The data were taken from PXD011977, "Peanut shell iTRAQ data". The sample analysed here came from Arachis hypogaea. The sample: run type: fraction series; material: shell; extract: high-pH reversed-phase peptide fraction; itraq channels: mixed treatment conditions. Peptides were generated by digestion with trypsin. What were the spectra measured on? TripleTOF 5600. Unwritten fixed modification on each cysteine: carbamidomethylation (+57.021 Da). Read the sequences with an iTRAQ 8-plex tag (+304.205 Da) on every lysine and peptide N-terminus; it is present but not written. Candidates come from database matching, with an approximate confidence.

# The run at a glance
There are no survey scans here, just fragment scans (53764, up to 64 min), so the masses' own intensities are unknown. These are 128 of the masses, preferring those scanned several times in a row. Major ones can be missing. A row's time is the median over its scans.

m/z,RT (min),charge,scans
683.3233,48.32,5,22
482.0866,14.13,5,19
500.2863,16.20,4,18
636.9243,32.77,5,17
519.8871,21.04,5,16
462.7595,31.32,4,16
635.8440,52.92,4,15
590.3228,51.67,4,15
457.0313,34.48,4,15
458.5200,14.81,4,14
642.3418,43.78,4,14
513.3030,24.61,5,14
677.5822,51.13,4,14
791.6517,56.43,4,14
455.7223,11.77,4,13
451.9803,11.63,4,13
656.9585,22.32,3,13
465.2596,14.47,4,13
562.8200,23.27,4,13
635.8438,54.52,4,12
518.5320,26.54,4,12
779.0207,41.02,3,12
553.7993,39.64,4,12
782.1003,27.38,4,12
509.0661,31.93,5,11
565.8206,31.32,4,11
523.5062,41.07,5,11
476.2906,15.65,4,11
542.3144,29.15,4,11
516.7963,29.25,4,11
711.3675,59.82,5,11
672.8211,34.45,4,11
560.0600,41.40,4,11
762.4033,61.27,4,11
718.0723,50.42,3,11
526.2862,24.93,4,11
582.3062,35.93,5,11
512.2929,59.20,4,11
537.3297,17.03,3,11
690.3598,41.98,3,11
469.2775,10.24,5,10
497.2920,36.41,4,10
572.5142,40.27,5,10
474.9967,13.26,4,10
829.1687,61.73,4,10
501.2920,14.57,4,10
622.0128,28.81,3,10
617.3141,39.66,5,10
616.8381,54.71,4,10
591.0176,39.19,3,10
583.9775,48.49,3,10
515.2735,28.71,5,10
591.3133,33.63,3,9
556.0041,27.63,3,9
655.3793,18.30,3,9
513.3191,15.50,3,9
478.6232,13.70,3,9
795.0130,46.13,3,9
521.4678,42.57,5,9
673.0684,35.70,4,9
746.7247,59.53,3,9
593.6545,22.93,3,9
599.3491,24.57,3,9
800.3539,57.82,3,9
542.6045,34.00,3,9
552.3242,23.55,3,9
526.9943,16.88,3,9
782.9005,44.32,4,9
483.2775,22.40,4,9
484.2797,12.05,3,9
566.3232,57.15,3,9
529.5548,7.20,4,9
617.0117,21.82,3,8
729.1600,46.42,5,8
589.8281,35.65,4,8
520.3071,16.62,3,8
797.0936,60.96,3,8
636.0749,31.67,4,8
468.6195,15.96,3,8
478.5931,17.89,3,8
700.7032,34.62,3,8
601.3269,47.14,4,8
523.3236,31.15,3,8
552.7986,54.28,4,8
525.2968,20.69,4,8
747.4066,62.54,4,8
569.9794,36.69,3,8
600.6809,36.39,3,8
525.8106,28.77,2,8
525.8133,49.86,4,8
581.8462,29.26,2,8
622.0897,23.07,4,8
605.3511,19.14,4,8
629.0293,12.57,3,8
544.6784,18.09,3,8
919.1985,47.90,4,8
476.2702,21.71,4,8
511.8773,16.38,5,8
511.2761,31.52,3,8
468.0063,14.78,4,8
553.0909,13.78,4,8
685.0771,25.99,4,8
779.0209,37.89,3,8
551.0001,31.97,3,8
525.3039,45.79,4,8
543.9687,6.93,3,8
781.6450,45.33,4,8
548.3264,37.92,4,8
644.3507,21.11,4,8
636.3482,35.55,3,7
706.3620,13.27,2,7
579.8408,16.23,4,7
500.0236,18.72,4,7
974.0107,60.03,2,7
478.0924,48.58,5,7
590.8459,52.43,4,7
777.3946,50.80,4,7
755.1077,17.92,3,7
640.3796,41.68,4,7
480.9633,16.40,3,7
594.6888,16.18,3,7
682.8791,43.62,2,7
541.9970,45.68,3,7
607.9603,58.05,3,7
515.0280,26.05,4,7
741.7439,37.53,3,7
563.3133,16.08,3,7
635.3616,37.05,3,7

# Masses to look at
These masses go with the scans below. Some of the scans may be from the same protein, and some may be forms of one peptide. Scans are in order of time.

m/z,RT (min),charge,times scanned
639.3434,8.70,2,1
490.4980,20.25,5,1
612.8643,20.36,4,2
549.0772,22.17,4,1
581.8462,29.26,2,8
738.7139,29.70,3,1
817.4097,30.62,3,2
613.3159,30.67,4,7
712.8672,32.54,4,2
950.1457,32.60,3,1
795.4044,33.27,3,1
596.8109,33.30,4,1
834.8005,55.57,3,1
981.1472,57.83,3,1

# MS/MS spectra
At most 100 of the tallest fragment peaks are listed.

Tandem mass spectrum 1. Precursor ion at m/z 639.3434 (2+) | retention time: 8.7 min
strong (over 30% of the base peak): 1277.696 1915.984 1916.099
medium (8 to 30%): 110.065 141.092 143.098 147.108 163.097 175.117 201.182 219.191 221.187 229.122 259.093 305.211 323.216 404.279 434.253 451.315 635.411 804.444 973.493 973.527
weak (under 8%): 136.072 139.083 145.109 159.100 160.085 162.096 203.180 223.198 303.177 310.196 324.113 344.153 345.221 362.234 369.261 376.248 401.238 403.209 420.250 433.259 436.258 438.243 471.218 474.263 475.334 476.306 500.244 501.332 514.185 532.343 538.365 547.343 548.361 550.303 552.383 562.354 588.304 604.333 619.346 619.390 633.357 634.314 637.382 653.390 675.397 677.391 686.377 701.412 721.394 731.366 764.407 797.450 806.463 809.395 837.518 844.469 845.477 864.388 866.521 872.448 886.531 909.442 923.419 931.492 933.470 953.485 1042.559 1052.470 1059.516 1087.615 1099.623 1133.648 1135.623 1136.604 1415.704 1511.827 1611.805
Annotated peaks:
175.117,y1 +R
345.221,y3 +VA
474.263,y4 +E
731.366,y6 +QE
434.253,b1 +E
547.343,b2 +L
675.397,b3 +Q
804.444,b4 +E
933.470,b5 +E
229.122,y4-NH3(2+)
1277.696,parent
305.211,whole tag
Top candidate: ELQEEVAR [90%]
Source protein: Uncharacterized protein (Ahy_B03g062802, A0A444ZVR5)

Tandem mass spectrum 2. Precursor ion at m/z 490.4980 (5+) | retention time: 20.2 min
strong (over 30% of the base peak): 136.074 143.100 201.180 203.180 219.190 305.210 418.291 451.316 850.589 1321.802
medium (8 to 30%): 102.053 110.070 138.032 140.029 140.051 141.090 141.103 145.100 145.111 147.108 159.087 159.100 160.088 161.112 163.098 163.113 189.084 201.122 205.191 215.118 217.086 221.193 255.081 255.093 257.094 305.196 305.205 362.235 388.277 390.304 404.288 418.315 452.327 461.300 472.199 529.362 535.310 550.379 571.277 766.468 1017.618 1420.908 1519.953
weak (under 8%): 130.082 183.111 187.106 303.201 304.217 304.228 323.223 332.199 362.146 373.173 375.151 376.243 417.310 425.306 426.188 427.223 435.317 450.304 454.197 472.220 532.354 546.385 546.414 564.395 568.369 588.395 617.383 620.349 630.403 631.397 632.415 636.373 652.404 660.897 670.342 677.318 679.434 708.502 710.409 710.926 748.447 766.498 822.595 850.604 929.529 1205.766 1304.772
Annotated peaks:
451.316,y1 +K
550.379,y2 +V
679.434,y3 +E
766.468,y4 +S
929.529,y5 +Y
418.291,b1 +L
850.604,b2 +K
568.369,b5(2+) +PTS
1321.802,b7 +AD
710.926,b8(2+) +V
1519.953,b9 +V
748.447,y4-H2O
1304.772,b7-NH3
652.404,b7-H2O(2+)
390.304,a1
822.595,a2
373.173,int. SADV
375.151,int. TSAD
571.277,int. PTSADV
136.074,imm(Y)
Top candidate: LKPTSADVVYSEVK [99%]
Source protein: Uncharacterized protein (Ahy_B03g062802, A0A444ZVR5)

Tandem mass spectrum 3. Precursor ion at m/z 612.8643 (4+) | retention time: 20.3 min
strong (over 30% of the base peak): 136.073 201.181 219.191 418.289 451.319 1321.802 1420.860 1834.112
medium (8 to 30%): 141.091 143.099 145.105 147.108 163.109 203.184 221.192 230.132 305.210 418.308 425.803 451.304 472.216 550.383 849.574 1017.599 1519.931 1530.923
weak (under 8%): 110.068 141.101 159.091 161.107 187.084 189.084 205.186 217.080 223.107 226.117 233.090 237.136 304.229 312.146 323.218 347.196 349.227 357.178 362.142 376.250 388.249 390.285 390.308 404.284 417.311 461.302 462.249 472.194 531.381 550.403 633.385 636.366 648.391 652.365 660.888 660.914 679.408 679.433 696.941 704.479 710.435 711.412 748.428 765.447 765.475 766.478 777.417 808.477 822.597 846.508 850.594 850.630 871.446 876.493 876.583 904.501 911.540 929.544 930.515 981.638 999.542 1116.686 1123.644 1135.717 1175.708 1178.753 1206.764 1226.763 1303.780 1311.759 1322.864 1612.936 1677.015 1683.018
Same neutral mass as scan 2, in a different charge state and at about the same time. The peaks in common include that scan's b1, b2, b7, b9, y1, y2 and y3.
Annotated peaks:
451.319,y1 +K
550.383,y2 +V
679.433,y3 +E
418.289,b1 +L
850.594,b2 +K
425.803,b2(2+)
1135.717,b5 +PTS
1206.764,b6 +A
1321.802,b7 +D
1420.860,b8 +V
1519.931,b9 +V
1683.018,b10 +Y
1303.780,b7-H2O
390.308,a1
822.597,a2
357.178,int. PTSA
136.073,imm(Y)
305.210,whole tag
Top candidate: LKPTSADVVYSEVK [99%]
Source protein: Uncharacterized protein (Ahy_B03g062802, A0A444ZVR5)

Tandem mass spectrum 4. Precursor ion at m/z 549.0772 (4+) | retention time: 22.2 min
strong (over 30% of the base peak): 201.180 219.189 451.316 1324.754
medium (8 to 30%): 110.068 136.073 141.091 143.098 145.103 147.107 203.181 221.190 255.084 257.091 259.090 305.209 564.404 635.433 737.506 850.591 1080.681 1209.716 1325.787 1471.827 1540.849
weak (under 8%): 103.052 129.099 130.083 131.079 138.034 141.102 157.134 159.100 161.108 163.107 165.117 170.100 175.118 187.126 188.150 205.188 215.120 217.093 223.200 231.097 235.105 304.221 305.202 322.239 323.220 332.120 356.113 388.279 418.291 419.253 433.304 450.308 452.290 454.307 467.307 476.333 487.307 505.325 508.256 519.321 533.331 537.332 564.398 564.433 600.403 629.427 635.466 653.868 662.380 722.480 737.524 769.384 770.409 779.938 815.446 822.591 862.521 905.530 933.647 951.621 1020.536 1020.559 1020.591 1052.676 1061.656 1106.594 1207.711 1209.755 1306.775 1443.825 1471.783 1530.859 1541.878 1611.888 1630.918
Annotated peaks:
451.316,y1 +K
564.404,y2 +L
635.433,y3 +A
722.480,y4 +S
737.506,b1 +K
850.591,b2 +L
476.333,b3(2+) +T
1080.681,b4 +E
1209.716,b5 +E
1324.754,b6 +D
1471.827,b7 +F
779.938,b8(2+) +S
815.446,b9(2+) +A
433.304,y1-H2O
933.647,b3-H2O
653.868,b6-H2O(2+)
1540.849,b8-H2O
1611.888,b9-H2O
822.591,a2
1443.825,a7
305.209,whole tag
Top candidate: KLTEEDFSALK [99%]
Source protein: Uncharacterized protein (Ahy_B03g062802, A0A444ZVR5)

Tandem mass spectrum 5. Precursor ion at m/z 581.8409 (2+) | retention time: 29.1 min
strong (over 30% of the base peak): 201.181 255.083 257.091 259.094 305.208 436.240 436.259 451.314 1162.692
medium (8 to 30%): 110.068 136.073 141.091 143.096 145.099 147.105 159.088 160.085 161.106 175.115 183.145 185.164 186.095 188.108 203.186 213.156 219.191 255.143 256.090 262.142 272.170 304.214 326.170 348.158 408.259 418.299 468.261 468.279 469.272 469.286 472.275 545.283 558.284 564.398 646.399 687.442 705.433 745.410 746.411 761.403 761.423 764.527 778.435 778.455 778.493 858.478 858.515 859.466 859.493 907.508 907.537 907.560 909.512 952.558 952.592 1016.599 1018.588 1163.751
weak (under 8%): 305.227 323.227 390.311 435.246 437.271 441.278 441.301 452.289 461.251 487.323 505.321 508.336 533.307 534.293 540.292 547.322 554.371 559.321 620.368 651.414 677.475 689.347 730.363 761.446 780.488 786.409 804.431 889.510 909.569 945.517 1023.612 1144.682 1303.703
Annotated peaks:
272.170,y2 +PR
545.283,y4 +SW
745.410,y6 +SI
418.299,b1 +L
505.321,b2 +S
705.433,b4 +IS
255.143,y2-NH3
487.323,b2-H2O
687.442,b4-H2O
1162.692,parent
Top candidate: LSISWPR [90%]
Source protein: Beta-glucosidase (Ahy_B10g105922, A0A444X9J0)

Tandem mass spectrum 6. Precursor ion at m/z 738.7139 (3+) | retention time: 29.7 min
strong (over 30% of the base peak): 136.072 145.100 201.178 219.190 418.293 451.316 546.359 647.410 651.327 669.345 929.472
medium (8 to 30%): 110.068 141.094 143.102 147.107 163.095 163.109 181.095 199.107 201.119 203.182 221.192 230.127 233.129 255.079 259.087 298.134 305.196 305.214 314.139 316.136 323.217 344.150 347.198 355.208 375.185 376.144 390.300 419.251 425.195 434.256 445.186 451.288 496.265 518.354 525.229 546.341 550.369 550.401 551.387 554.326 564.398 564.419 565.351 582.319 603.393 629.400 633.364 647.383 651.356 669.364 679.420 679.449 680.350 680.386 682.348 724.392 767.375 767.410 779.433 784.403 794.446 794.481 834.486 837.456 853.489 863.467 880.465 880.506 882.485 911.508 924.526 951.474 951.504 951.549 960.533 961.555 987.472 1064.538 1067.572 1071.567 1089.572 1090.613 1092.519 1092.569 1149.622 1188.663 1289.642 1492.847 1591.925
Annotated peaks:
451.316,y1 +K
564.398,y2 +L
679.420,y3 +D
794.446,y4 +D
419.251,b1 +N
582.319,b2 +Y
669.345,b3 +S
929.472,b5 +PY
1092.519,b6 +Y
651.327,b3-H2O
554.326,a2
136.072,imm(Y)
Top candidate: NYSPYYNTIDDLK [99%]
Source protein: Keratin, type I cytoskeletal 9 (KRT9, P35527, Homo sapiens) (or a close relative), a common contaminant

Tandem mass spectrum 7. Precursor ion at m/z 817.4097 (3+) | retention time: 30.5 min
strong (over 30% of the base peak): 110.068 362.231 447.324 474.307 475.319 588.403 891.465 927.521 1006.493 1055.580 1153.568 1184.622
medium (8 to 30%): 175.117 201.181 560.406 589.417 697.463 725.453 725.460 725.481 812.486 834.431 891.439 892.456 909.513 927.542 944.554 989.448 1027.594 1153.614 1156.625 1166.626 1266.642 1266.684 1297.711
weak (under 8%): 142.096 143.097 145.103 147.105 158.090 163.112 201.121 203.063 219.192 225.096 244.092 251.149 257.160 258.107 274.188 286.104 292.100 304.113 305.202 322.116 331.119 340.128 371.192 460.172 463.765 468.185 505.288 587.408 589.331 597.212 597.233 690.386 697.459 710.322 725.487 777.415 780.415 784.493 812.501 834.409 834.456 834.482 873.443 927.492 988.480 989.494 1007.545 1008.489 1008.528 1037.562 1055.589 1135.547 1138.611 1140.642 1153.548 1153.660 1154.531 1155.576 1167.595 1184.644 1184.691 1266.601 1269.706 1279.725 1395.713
Annotated peaks:
175.117,y1 +R
274.188,y2 +V
474.307,y4 +SI
589.331,y5 +D
690.386,y6 +T
777.415,y7 +S
834.431,y8 +G
891.465,y9 +G
1006.493,y10 +N[Deamidated]
1153.548,y11 +F
1266.642,y12 +L
988.480,y18(2+)
362.231,b1 +G
475.319,b2 +L
588.403,b3 +L
725.460,b4 +H
812.486,b5 +S
927.521,b6 +D
1055.580,b7 +Q
1184.622,b8 +Q[Deamidated]
1297.711,b9 +L
780.415,b11(2+) +FN[Deamidated]
158.090,y1-NH3
257.160,y2-NH3
873.443,y9-H2O
989.448,y10-NH3
1135.547,y11-H2O
909.513,b6-H2O
1037.562,b7-H2O
1166.626,b8-H2O
1167.595,b8-NH3
447.324,a2
560.406,a3
697.463,a4
1156.625,a8
1269.706,a9
244.092,int. DQ
251.149,int. LH
258.107,int. QQ[Deamidated]
286.104,int. STD-H2O
304.113,int. STD
322.116,int. HSD-H2O
340.128,int. HSD
371.192,int. QQ[Deamidated]L
460.172,int. SDQQ[Deamidated]
468.185,int. HSDQ
110.068,imm(H)
Top candidate: GLLHSDQQ[Deamidated]LFN[Deamidated]GGSTDSIVR [98%]
Source protein: Peroxidase (Ahy_A10g048712, A0A445B5N9)

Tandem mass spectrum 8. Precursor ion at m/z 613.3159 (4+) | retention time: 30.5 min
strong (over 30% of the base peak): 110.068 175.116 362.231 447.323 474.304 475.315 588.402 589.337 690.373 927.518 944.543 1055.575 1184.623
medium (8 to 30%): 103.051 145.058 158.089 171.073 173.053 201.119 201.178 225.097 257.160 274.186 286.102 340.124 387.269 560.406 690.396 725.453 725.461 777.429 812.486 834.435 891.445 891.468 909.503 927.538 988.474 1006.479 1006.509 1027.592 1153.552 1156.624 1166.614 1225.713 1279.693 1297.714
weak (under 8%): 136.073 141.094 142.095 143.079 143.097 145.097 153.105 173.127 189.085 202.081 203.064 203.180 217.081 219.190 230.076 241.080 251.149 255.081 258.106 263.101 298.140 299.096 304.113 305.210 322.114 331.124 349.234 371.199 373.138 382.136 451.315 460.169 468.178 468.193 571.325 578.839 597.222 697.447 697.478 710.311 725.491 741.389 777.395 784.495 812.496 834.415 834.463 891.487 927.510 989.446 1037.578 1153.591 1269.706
Annotated peaks:
175.116,y1 +R
274.186,y2 +V
387.269,y3 +I
474.304,y4 +S
589.337,y5 +D
690.373,y6 +T
777.395,y7 +S
834.435,y8 +G
891.445,y9 +G
1006.479,y10 +N[Deamidated]
1153.552,y11 +F
362.231,b1 +G
475.315,b2 +L
588.402,b3 +L
725.461,b4 +H
812.496,b5 +S
927.518,b6 +D
1055.575,b7 +Q
988.474,b16(2+)
158.089,y1-NH3
257.160,y2-NH3
571.325,y5-H2O
989.446,y10-NH3
909.503,b6-H2O
1037.578,b7-H2O
1166.614,b8-NH3
1279.693,b9-NH3
447.323,a2
560.406,a3
784.495,a5
173.053,int. N[Deamidated]G
189.085,int. ST
202.081,int. GGS
203.064,int. SD
217.081,int. TD
225.097,int. HS
230.076,int. N[Deamidated]GG
251.149,int. LH
263.101,int. FN[Deamidated]
286.102,int. STD-H2O
304.113,int. STD
322.114,int. HSD-H2O
331.124,int. SDQ
340.124,int. HSD
468.178,int. HSDQ
305.210,whole tag
Top candidate: GLLHSDQQLFN[Deamidated]GGSTDSIVR at M+1 [75%]; else GLLHSDQQ[Deamidated]LFN[Deamidated]GGSTDSIVR [10%]; else anything else [15%]
A deamidated peptide is hard to tell from a heavier isotope of the unmodified one.
Source protein: Peroxidase (Ahy_A10g048712, A0A445B5N9)

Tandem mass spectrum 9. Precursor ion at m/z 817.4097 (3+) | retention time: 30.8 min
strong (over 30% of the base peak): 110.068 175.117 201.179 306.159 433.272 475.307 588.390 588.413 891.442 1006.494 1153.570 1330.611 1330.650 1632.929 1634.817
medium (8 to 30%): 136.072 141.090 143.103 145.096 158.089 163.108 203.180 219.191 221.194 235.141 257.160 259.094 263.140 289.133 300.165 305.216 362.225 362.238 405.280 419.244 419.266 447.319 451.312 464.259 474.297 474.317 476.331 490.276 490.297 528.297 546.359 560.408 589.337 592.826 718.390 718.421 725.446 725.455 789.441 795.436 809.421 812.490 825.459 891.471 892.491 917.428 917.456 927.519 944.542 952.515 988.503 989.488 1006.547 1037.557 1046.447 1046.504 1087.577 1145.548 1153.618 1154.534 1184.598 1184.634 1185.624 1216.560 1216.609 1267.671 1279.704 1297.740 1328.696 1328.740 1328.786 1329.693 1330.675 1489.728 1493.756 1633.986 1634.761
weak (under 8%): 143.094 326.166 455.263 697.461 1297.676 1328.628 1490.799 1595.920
Same precursor as scan 7 and at about the same time. The peaks in common include scan 7's b5, b6, b8, y1, y4, y5, y10 and y11.
Annotated peaks:
175.117,y1 +R
474.297,y4 +SIV
589.337,y5 +D
891.442,y9
1006.494,y10 +N[Deamidated]
1153.570,y11 +F
362.238,b1 +G
588.413,b3 +LL
725.455,b4 +H
812.490,b5 +S
927.519,b6 +D
464.259,b6(2+)
528.297,b7(2+) +Q
1184.634,b8 +Q[Deamidated]
592.826,b8(2+)
1297.740,b9 +L
257.160,y2-NH3
455.263,b6-H2O(2+)
1037.557,b7-H2O
1279.704,b9-H2O
447.319,a2
560.408,a3
305.216,whole tag
Top candidate: GLLHSDQQ[Deamidated]LFN[Deamidated]GGSTDSIVR [85%]; else GLLHSDQQLFN[Deamidated]GGSTDSIVR at M+1 [10%]
A deamidated peptide is hard to tell from a heavier isotope of the unmodified one.
Source protein: Peroxidase (Ahy_A10g048712, A0A445B5N9)

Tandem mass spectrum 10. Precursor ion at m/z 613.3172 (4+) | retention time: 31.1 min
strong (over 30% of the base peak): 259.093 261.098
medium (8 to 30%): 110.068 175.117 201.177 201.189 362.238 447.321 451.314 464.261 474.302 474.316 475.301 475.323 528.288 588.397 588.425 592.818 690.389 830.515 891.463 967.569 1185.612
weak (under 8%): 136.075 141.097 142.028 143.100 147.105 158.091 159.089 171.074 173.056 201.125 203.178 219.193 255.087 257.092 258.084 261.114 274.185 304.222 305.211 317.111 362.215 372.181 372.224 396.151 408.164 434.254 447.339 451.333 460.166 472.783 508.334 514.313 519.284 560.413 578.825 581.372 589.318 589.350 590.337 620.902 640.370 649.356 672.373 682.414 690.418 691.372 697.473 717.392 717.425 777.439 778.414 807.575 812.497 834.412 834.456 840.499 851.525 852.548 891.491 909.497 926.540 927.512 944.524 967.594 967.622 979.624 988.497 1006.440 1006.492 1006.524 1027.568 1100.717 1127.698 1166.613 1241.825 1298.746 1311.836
Annotated peaks:
175.117,y1 +R
274.185,y2 +V
474.302,y4 +SL
690.389,y6 +TD
891.463,y9 +GGS
362.238,b1 +G
475.323,b2 +L
588.397,b3 +L
812.497,b5 +HS
927.512,b6 +D
464.261,b6(2+)
528.288,b7(2+) +Q
592.818,b8(2+) +E
649.356,b9(2+) +L
988.497,b16(2+)
158.091,y1-NH3
672.373,y6-H2O
909.497,b6-H2O
519.284,b7-H2O(2+)
1166.613,b8-H2O
447.321,a2
560.413,a3
460.166,int. SDQE
110.068,imm(H)
305.211,whole tag
Top candidate: GLLHSDQELFNGGSTDSLVR at M+1 [80%]; else GLLHSDQQ[Deamidated]LFN[Deamidated]GGSTDSIVR [5%]; else anything else [15%]
Different peptides fit this precursor.
Source protein: Peroxidase (Ahy_B07g087267, A0A444YBL7), if the peptide is right

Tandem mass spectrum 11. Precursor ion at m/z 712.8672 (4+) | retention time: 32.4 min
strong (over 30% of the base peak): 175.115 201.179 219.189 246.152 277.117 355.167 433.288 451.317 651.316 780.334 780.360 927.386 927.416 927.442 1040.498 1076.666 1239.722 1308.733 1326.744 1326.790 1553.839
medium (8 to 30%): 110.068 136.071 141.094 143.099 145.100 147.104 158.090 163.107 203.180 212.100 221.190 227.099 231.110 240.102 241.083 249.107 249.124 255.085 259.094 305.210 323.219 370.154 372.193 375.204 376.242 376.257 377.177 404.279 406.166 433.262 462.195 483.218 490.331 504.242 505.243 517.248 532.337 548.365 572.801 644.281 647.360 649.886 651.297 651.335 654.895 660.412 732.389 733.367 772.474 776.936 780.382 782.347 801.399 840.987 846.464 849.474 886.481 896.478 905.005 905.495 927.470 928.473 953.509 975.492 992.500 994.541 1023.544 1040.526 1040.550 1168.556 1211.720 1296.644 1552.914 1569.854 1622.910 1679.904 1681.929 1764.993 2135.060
Annotated peaks:
246.152,y2 +AR
375.204,y3 +E
504.242,y4 +E
651.316,y5 +F
780.360,y6 +E
927.416,y7 +F
1040.498,y8 +L
1168.556,y9 +Q
1296.644,y10 +Q
433.288,b3(2+) +AGK
1076.666,b5 +PN
1239.722,b6 +Y
1326.744,b7 +S
776.936,b9(2+) +PE
905.005,b11(2+) +QQ
158.090,y1-NH3
1308.733,b7-H2O
896.478,b11-NH3(2+)
462.195,int. PNYS
483.218,int. PEQQ
305.210,whole tag
Top candidate: AGKPNYSPEQQLFEFEEAR [99%]
Source protein: Uncharacterized protein (Ahy_B03g062802, A0A444ZVR5)

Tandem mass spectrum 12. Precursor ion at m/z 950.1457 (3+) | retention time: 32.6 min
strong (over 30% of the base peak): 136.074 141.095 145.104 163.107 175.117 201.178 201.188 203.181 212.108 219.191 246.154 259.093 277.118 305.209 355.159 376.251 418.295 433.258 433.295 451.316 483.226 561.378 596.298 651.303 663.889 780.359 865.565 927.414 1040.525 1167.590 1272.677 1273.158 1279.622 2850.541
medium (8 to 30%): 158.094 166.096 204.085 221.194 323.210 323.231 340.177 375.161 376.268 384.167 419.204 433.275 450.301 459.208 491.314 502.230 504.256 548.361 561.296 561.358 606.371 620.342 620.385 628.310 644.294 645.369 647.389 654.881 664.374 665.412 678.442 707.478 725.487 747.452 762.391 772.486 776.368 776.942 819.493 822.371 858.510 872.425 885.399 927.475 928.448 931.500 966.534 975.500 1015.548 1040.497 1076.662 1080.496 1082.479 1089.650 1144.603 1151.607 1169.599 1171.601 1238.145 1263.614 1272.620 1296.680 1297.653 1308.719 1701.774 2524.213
The same neutral mass as scan 11, at another charge and at about the same time. The peaks in common include scan 11's b3(2+), b5, b9(2+), y2, y5, y6, y7 and y8.
Annotated peaks:
175.117,y1 +R
246.154,y2 +A
651.303,y5 +FEE
780.359,y6 +E
927.414,y7 +F
1040.497,y8 +L
376.251,b1 +A
433.275,b2 +G
865.565,b3 +K
433.295,b3(2+)
1076.662,b5 +PN
663.889,b7(2+) +YS
776.942,b9(2+) +PE
158.094,y1-NH3
654.881,b7-H2O(2+)
355.159,int. PEQ
596.298,int. PEQQL
136.074,imm(Y)
305.209,whole tag
Top candidate: AGKPNYSPEQQLFEFEEAR [99%]
Source protein: Uncharacterized protein (Ahy_B03g062802, A0A444ZVR5)

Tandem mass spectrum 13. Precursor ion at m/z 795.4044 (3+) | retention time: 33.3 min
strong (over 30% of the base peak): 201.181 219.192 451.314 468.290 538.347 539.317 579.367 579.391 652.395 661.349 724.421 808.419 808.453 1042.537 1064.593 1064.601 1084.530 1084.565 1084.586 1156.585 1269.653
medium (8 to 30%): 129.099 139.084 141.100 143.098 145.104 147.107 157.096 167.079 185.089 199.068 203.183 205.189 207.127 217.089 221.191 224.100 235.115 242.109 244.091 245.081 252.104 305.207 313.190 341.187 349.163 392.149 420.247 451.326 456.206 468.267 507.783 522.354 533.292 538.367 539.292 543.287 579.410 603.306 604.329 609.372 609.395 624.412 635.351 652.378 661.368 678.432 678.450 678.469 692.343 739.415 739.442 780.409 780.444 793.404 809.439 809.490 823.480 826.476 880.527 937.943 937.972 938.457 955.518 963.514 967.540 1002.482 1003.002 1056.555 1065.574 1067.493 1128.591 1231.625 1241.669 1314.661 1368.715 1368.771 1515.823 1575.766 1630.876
Annotated peaks:
451.314,y1 +K
522.354,y2 +A
579.367,y3 +G
678.450,y4 +V
809.490,y5 +M
539.317,b2 +YA
652.395,b3 +I
739.442,b4 +S
826.476,b5 +S
955.518,b6 +E
1084.530,b7 +E
1231.625,b8 +F
1575.766,b11 +TNE
808.453,b5-H2O
1314.661,b9-H2O
624.412,a3
1056.555,a7
Top candidate: YAISSEEFTNEMVGAK [99%]
Source protein: Uncharacterized protein (Ahy_B03g062802, A0A444ZVR5)
Another precursor seems to contribute: NNAGFPHNIVFDEDEIPSGVDASK, charge 4, m/z 795.90; its peaks: y3 609.395, y4 724.421, y7 967.540, b7 1042.537, y8 1064.593, b8 1156.585

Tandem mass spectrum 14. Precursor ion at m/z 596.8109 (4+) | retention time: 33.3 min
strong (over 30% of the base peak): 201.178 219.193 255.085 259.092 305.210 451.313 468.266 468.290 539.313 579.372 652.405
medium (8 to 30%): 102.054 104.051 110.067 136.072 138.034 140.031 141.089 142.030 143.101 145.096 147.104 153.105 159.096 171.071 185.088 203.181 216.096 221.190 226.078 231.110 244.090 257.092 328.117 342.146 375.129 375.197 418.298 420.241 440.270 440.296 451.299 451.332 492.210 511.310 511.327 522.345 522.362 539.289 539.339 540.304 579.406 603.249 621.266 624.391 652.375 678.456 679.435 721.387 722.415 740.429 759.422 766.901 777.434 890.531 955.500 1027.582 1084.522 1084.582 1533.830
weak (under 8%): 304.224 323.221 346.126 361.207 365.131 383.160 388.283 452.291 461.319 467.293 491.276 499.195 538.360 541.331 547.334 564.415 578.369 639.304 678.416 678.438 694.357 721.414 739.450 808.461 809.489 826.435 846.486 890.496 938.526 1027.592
Same neutral mass as scan 13, in a different charge state and at about the same time. Shared peaks include that scan's b2, b3, b6, y1, y2, y3, y4 and y5.
Annotated peaks:
451.313,y1 +K
522.362,y2 +A
579.372,y3 +G
678.438,y4 +V
809.489,y5 +M
938.526,y6 +E
539.313,b2 +YA
652.405,b3 +I
955.500,b6 +SSE
721.414,b4-H2O
808.461,b5-H2O
511.310,a2
624.391,a3
346.126,int. SEE
492.210,int. EFTN
102.054,imm(E)
104.051,imm(M)
305.210,whole tag
Top candidate: YAISSEEFTNEMVGAK [99%]
Source protein: Uncharacterized protein (Ahy_B03g062802, A0A444ZVR5)

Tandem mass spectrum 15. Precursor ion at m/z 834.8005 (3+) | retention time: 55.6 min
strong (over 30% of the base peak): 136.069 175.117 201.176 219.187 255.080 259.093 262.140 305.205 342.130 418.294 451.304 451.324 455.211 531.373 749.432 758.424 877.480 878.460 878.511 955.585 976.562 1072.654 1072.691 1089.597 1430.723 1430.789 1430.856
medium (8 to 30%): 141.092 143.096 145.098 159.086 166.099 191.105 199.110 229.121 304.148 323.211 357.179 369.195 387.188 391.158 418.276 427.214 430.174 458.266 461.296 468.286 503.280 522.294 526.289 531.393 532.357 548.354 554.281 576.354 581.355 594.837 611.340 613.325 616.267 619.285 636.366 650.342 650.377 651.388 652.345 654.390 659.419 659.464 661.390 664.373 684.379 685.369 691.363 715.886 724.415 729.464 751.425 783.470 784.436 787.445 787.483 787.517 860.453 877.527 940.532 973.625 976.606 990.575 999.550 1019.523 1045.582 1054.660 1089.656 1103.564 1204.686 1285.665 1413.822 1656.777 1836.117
Annotated peaks:
175.117,y1 +R
522.294,y4 +AYL
749.432,y6 +VQ
877.480,y7 +Q
976.562,y8 +V
1089.656,y9 +L
1204.686,y10 +D
1430.789,y12 +PE
715.886,y12(2+)
418.294,b1 +I
531.373,b2 +L
787.483,b4 +QQ
1072.654,b7 +VSV
860.453,y7-NH3
955.585,b6-H2O
1054.660,b7-H2O
342.130,int. PED
455.211,int. PEDL
554.281,int. PEDLV
Top candidate: ILQQVSVPEDLVQVQAYLR [99%]
Source protein: Uncharacterized protein (Ahy_B03g062802, A0A444ZVR5)

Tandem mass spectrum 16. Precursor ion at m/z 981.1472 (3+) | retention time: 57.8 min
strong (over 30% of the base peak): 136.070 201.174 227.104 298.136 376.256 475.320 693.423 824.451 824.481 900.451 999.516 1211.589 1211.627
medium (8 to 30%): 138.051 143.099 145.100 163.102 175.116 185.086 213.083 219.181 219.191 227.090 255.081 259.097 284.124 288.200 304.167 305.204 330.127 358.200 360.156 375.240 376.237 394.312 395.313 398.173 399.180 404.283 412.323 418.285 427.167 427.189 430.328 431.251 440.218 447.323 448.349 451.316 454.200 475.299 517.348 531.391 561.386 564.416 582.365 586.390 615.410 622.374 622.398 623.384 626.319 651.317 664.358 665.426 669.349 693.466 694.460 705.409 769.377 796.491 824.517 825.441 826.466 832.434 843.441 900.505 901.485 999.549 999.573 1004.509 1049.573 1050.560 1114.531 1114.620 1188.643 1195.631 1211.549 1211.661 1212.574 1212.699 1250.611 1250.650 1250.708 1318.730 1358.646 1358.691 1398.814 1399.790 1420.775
Annotated peaks:
175.116,y1 +R
375.240,y3 +LS
843.441,y7
900.451,y8 +G
999.516,y9 +V
1114.531,y10 +D
1211.589,y11 +P
1358.691,y12 +F
376.256,b1 +A
475.320,b2 +V
622.398,b3 +F
693.423,b4 +A
824.451,b5 +M
1050.560,b7 +PE
1250.650,b9 +AE
825.441,y7-H2O
447.323,a2
665.426,a4
330.127,int. EAE
360.156,int. FPD
398.173,int. SYF
Top candidate: AVFAMPEAEIGYFPDVGASYFLSR [99%]
Source protein: 3-hydroxyisobutyryl-CoA hydrolase (Ahy_B05g074211, A0A444YYB8)

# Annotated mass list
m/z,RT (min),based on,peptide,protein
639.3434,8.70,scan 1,ELQEEVAR,Uncharacterized protein (A0A444ZVR5)
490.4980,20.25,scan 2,LKPTSADVVYSEVK,Uncharacterized protein (A0A444ZVR5)
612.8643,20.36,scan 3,LKPTSADVVYSEVK,Uncharacterized protein (A0A444ZVR5)
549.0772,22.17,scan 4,KLTEEDFSALK,Uncharacterized protein (A0A444ZVR5)
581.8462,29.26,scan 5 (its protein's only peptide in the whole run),LSISWPR,Beta-glucosidase (A0A444X9J0) (rests on one peptide)
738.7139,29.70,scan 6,NYSPYYNTIDDLK,"KRT9 of Homo sapiens (or a close relative), a contaminant"
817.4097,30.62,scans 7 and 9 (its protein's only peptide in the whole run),GLLHSDQQ[Deamidated]LFN[Deamidated]GGSTDSIVR,Peroxidase (A0A445B5N9) (rests on one peptide)
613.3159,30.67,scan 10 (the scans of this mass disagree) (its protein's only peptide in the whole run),GLLHSDQELFNGGSTDSLVR at M+1 (uncertain),"Peroxidase (A0A444YBL7), if the peptide is right (rests on one peptide)"
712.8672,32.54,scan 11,AGKPNYSPEQQLFEFEEAR,Uncharacterized protein (A0A444ZVR5)
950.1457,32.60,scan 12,AGKPNYSPEQQLFEFEEAR,Uncharacterized protein (A0A444ZVR5)
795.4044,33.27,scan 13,YAISSEEFTNEMVGAK,Uncharacterized protein (A0A444ZVR5)
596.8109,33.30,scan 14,YAISSEEFTNEMVGAK,Uncharacterized protein (A0A444ZVR5)
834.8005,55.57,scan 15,ILQQVSVPEDLVQVQAYLR,Uncharacterized protein (A0A444ZVR5)
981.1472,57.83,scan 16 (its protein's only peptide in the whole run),AVFAMPEAEIGYFPDVGASYFLSR,3-hydroxyisobutyryl-CoA hydrolase (A0A444YYB8) (rests on one peptide)

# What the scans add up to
- Scans 1, 2, 3, 4, 11, 12, 13, 14 and 15: 6 peptides of Uncharacterized protein (Ahy_B03g062802, A0A444ZVR5). These scans cover residues 215-233, 257-264, 318-336, 1116-1129, 1161-1176 and 1226-1236 of its 1479 residues.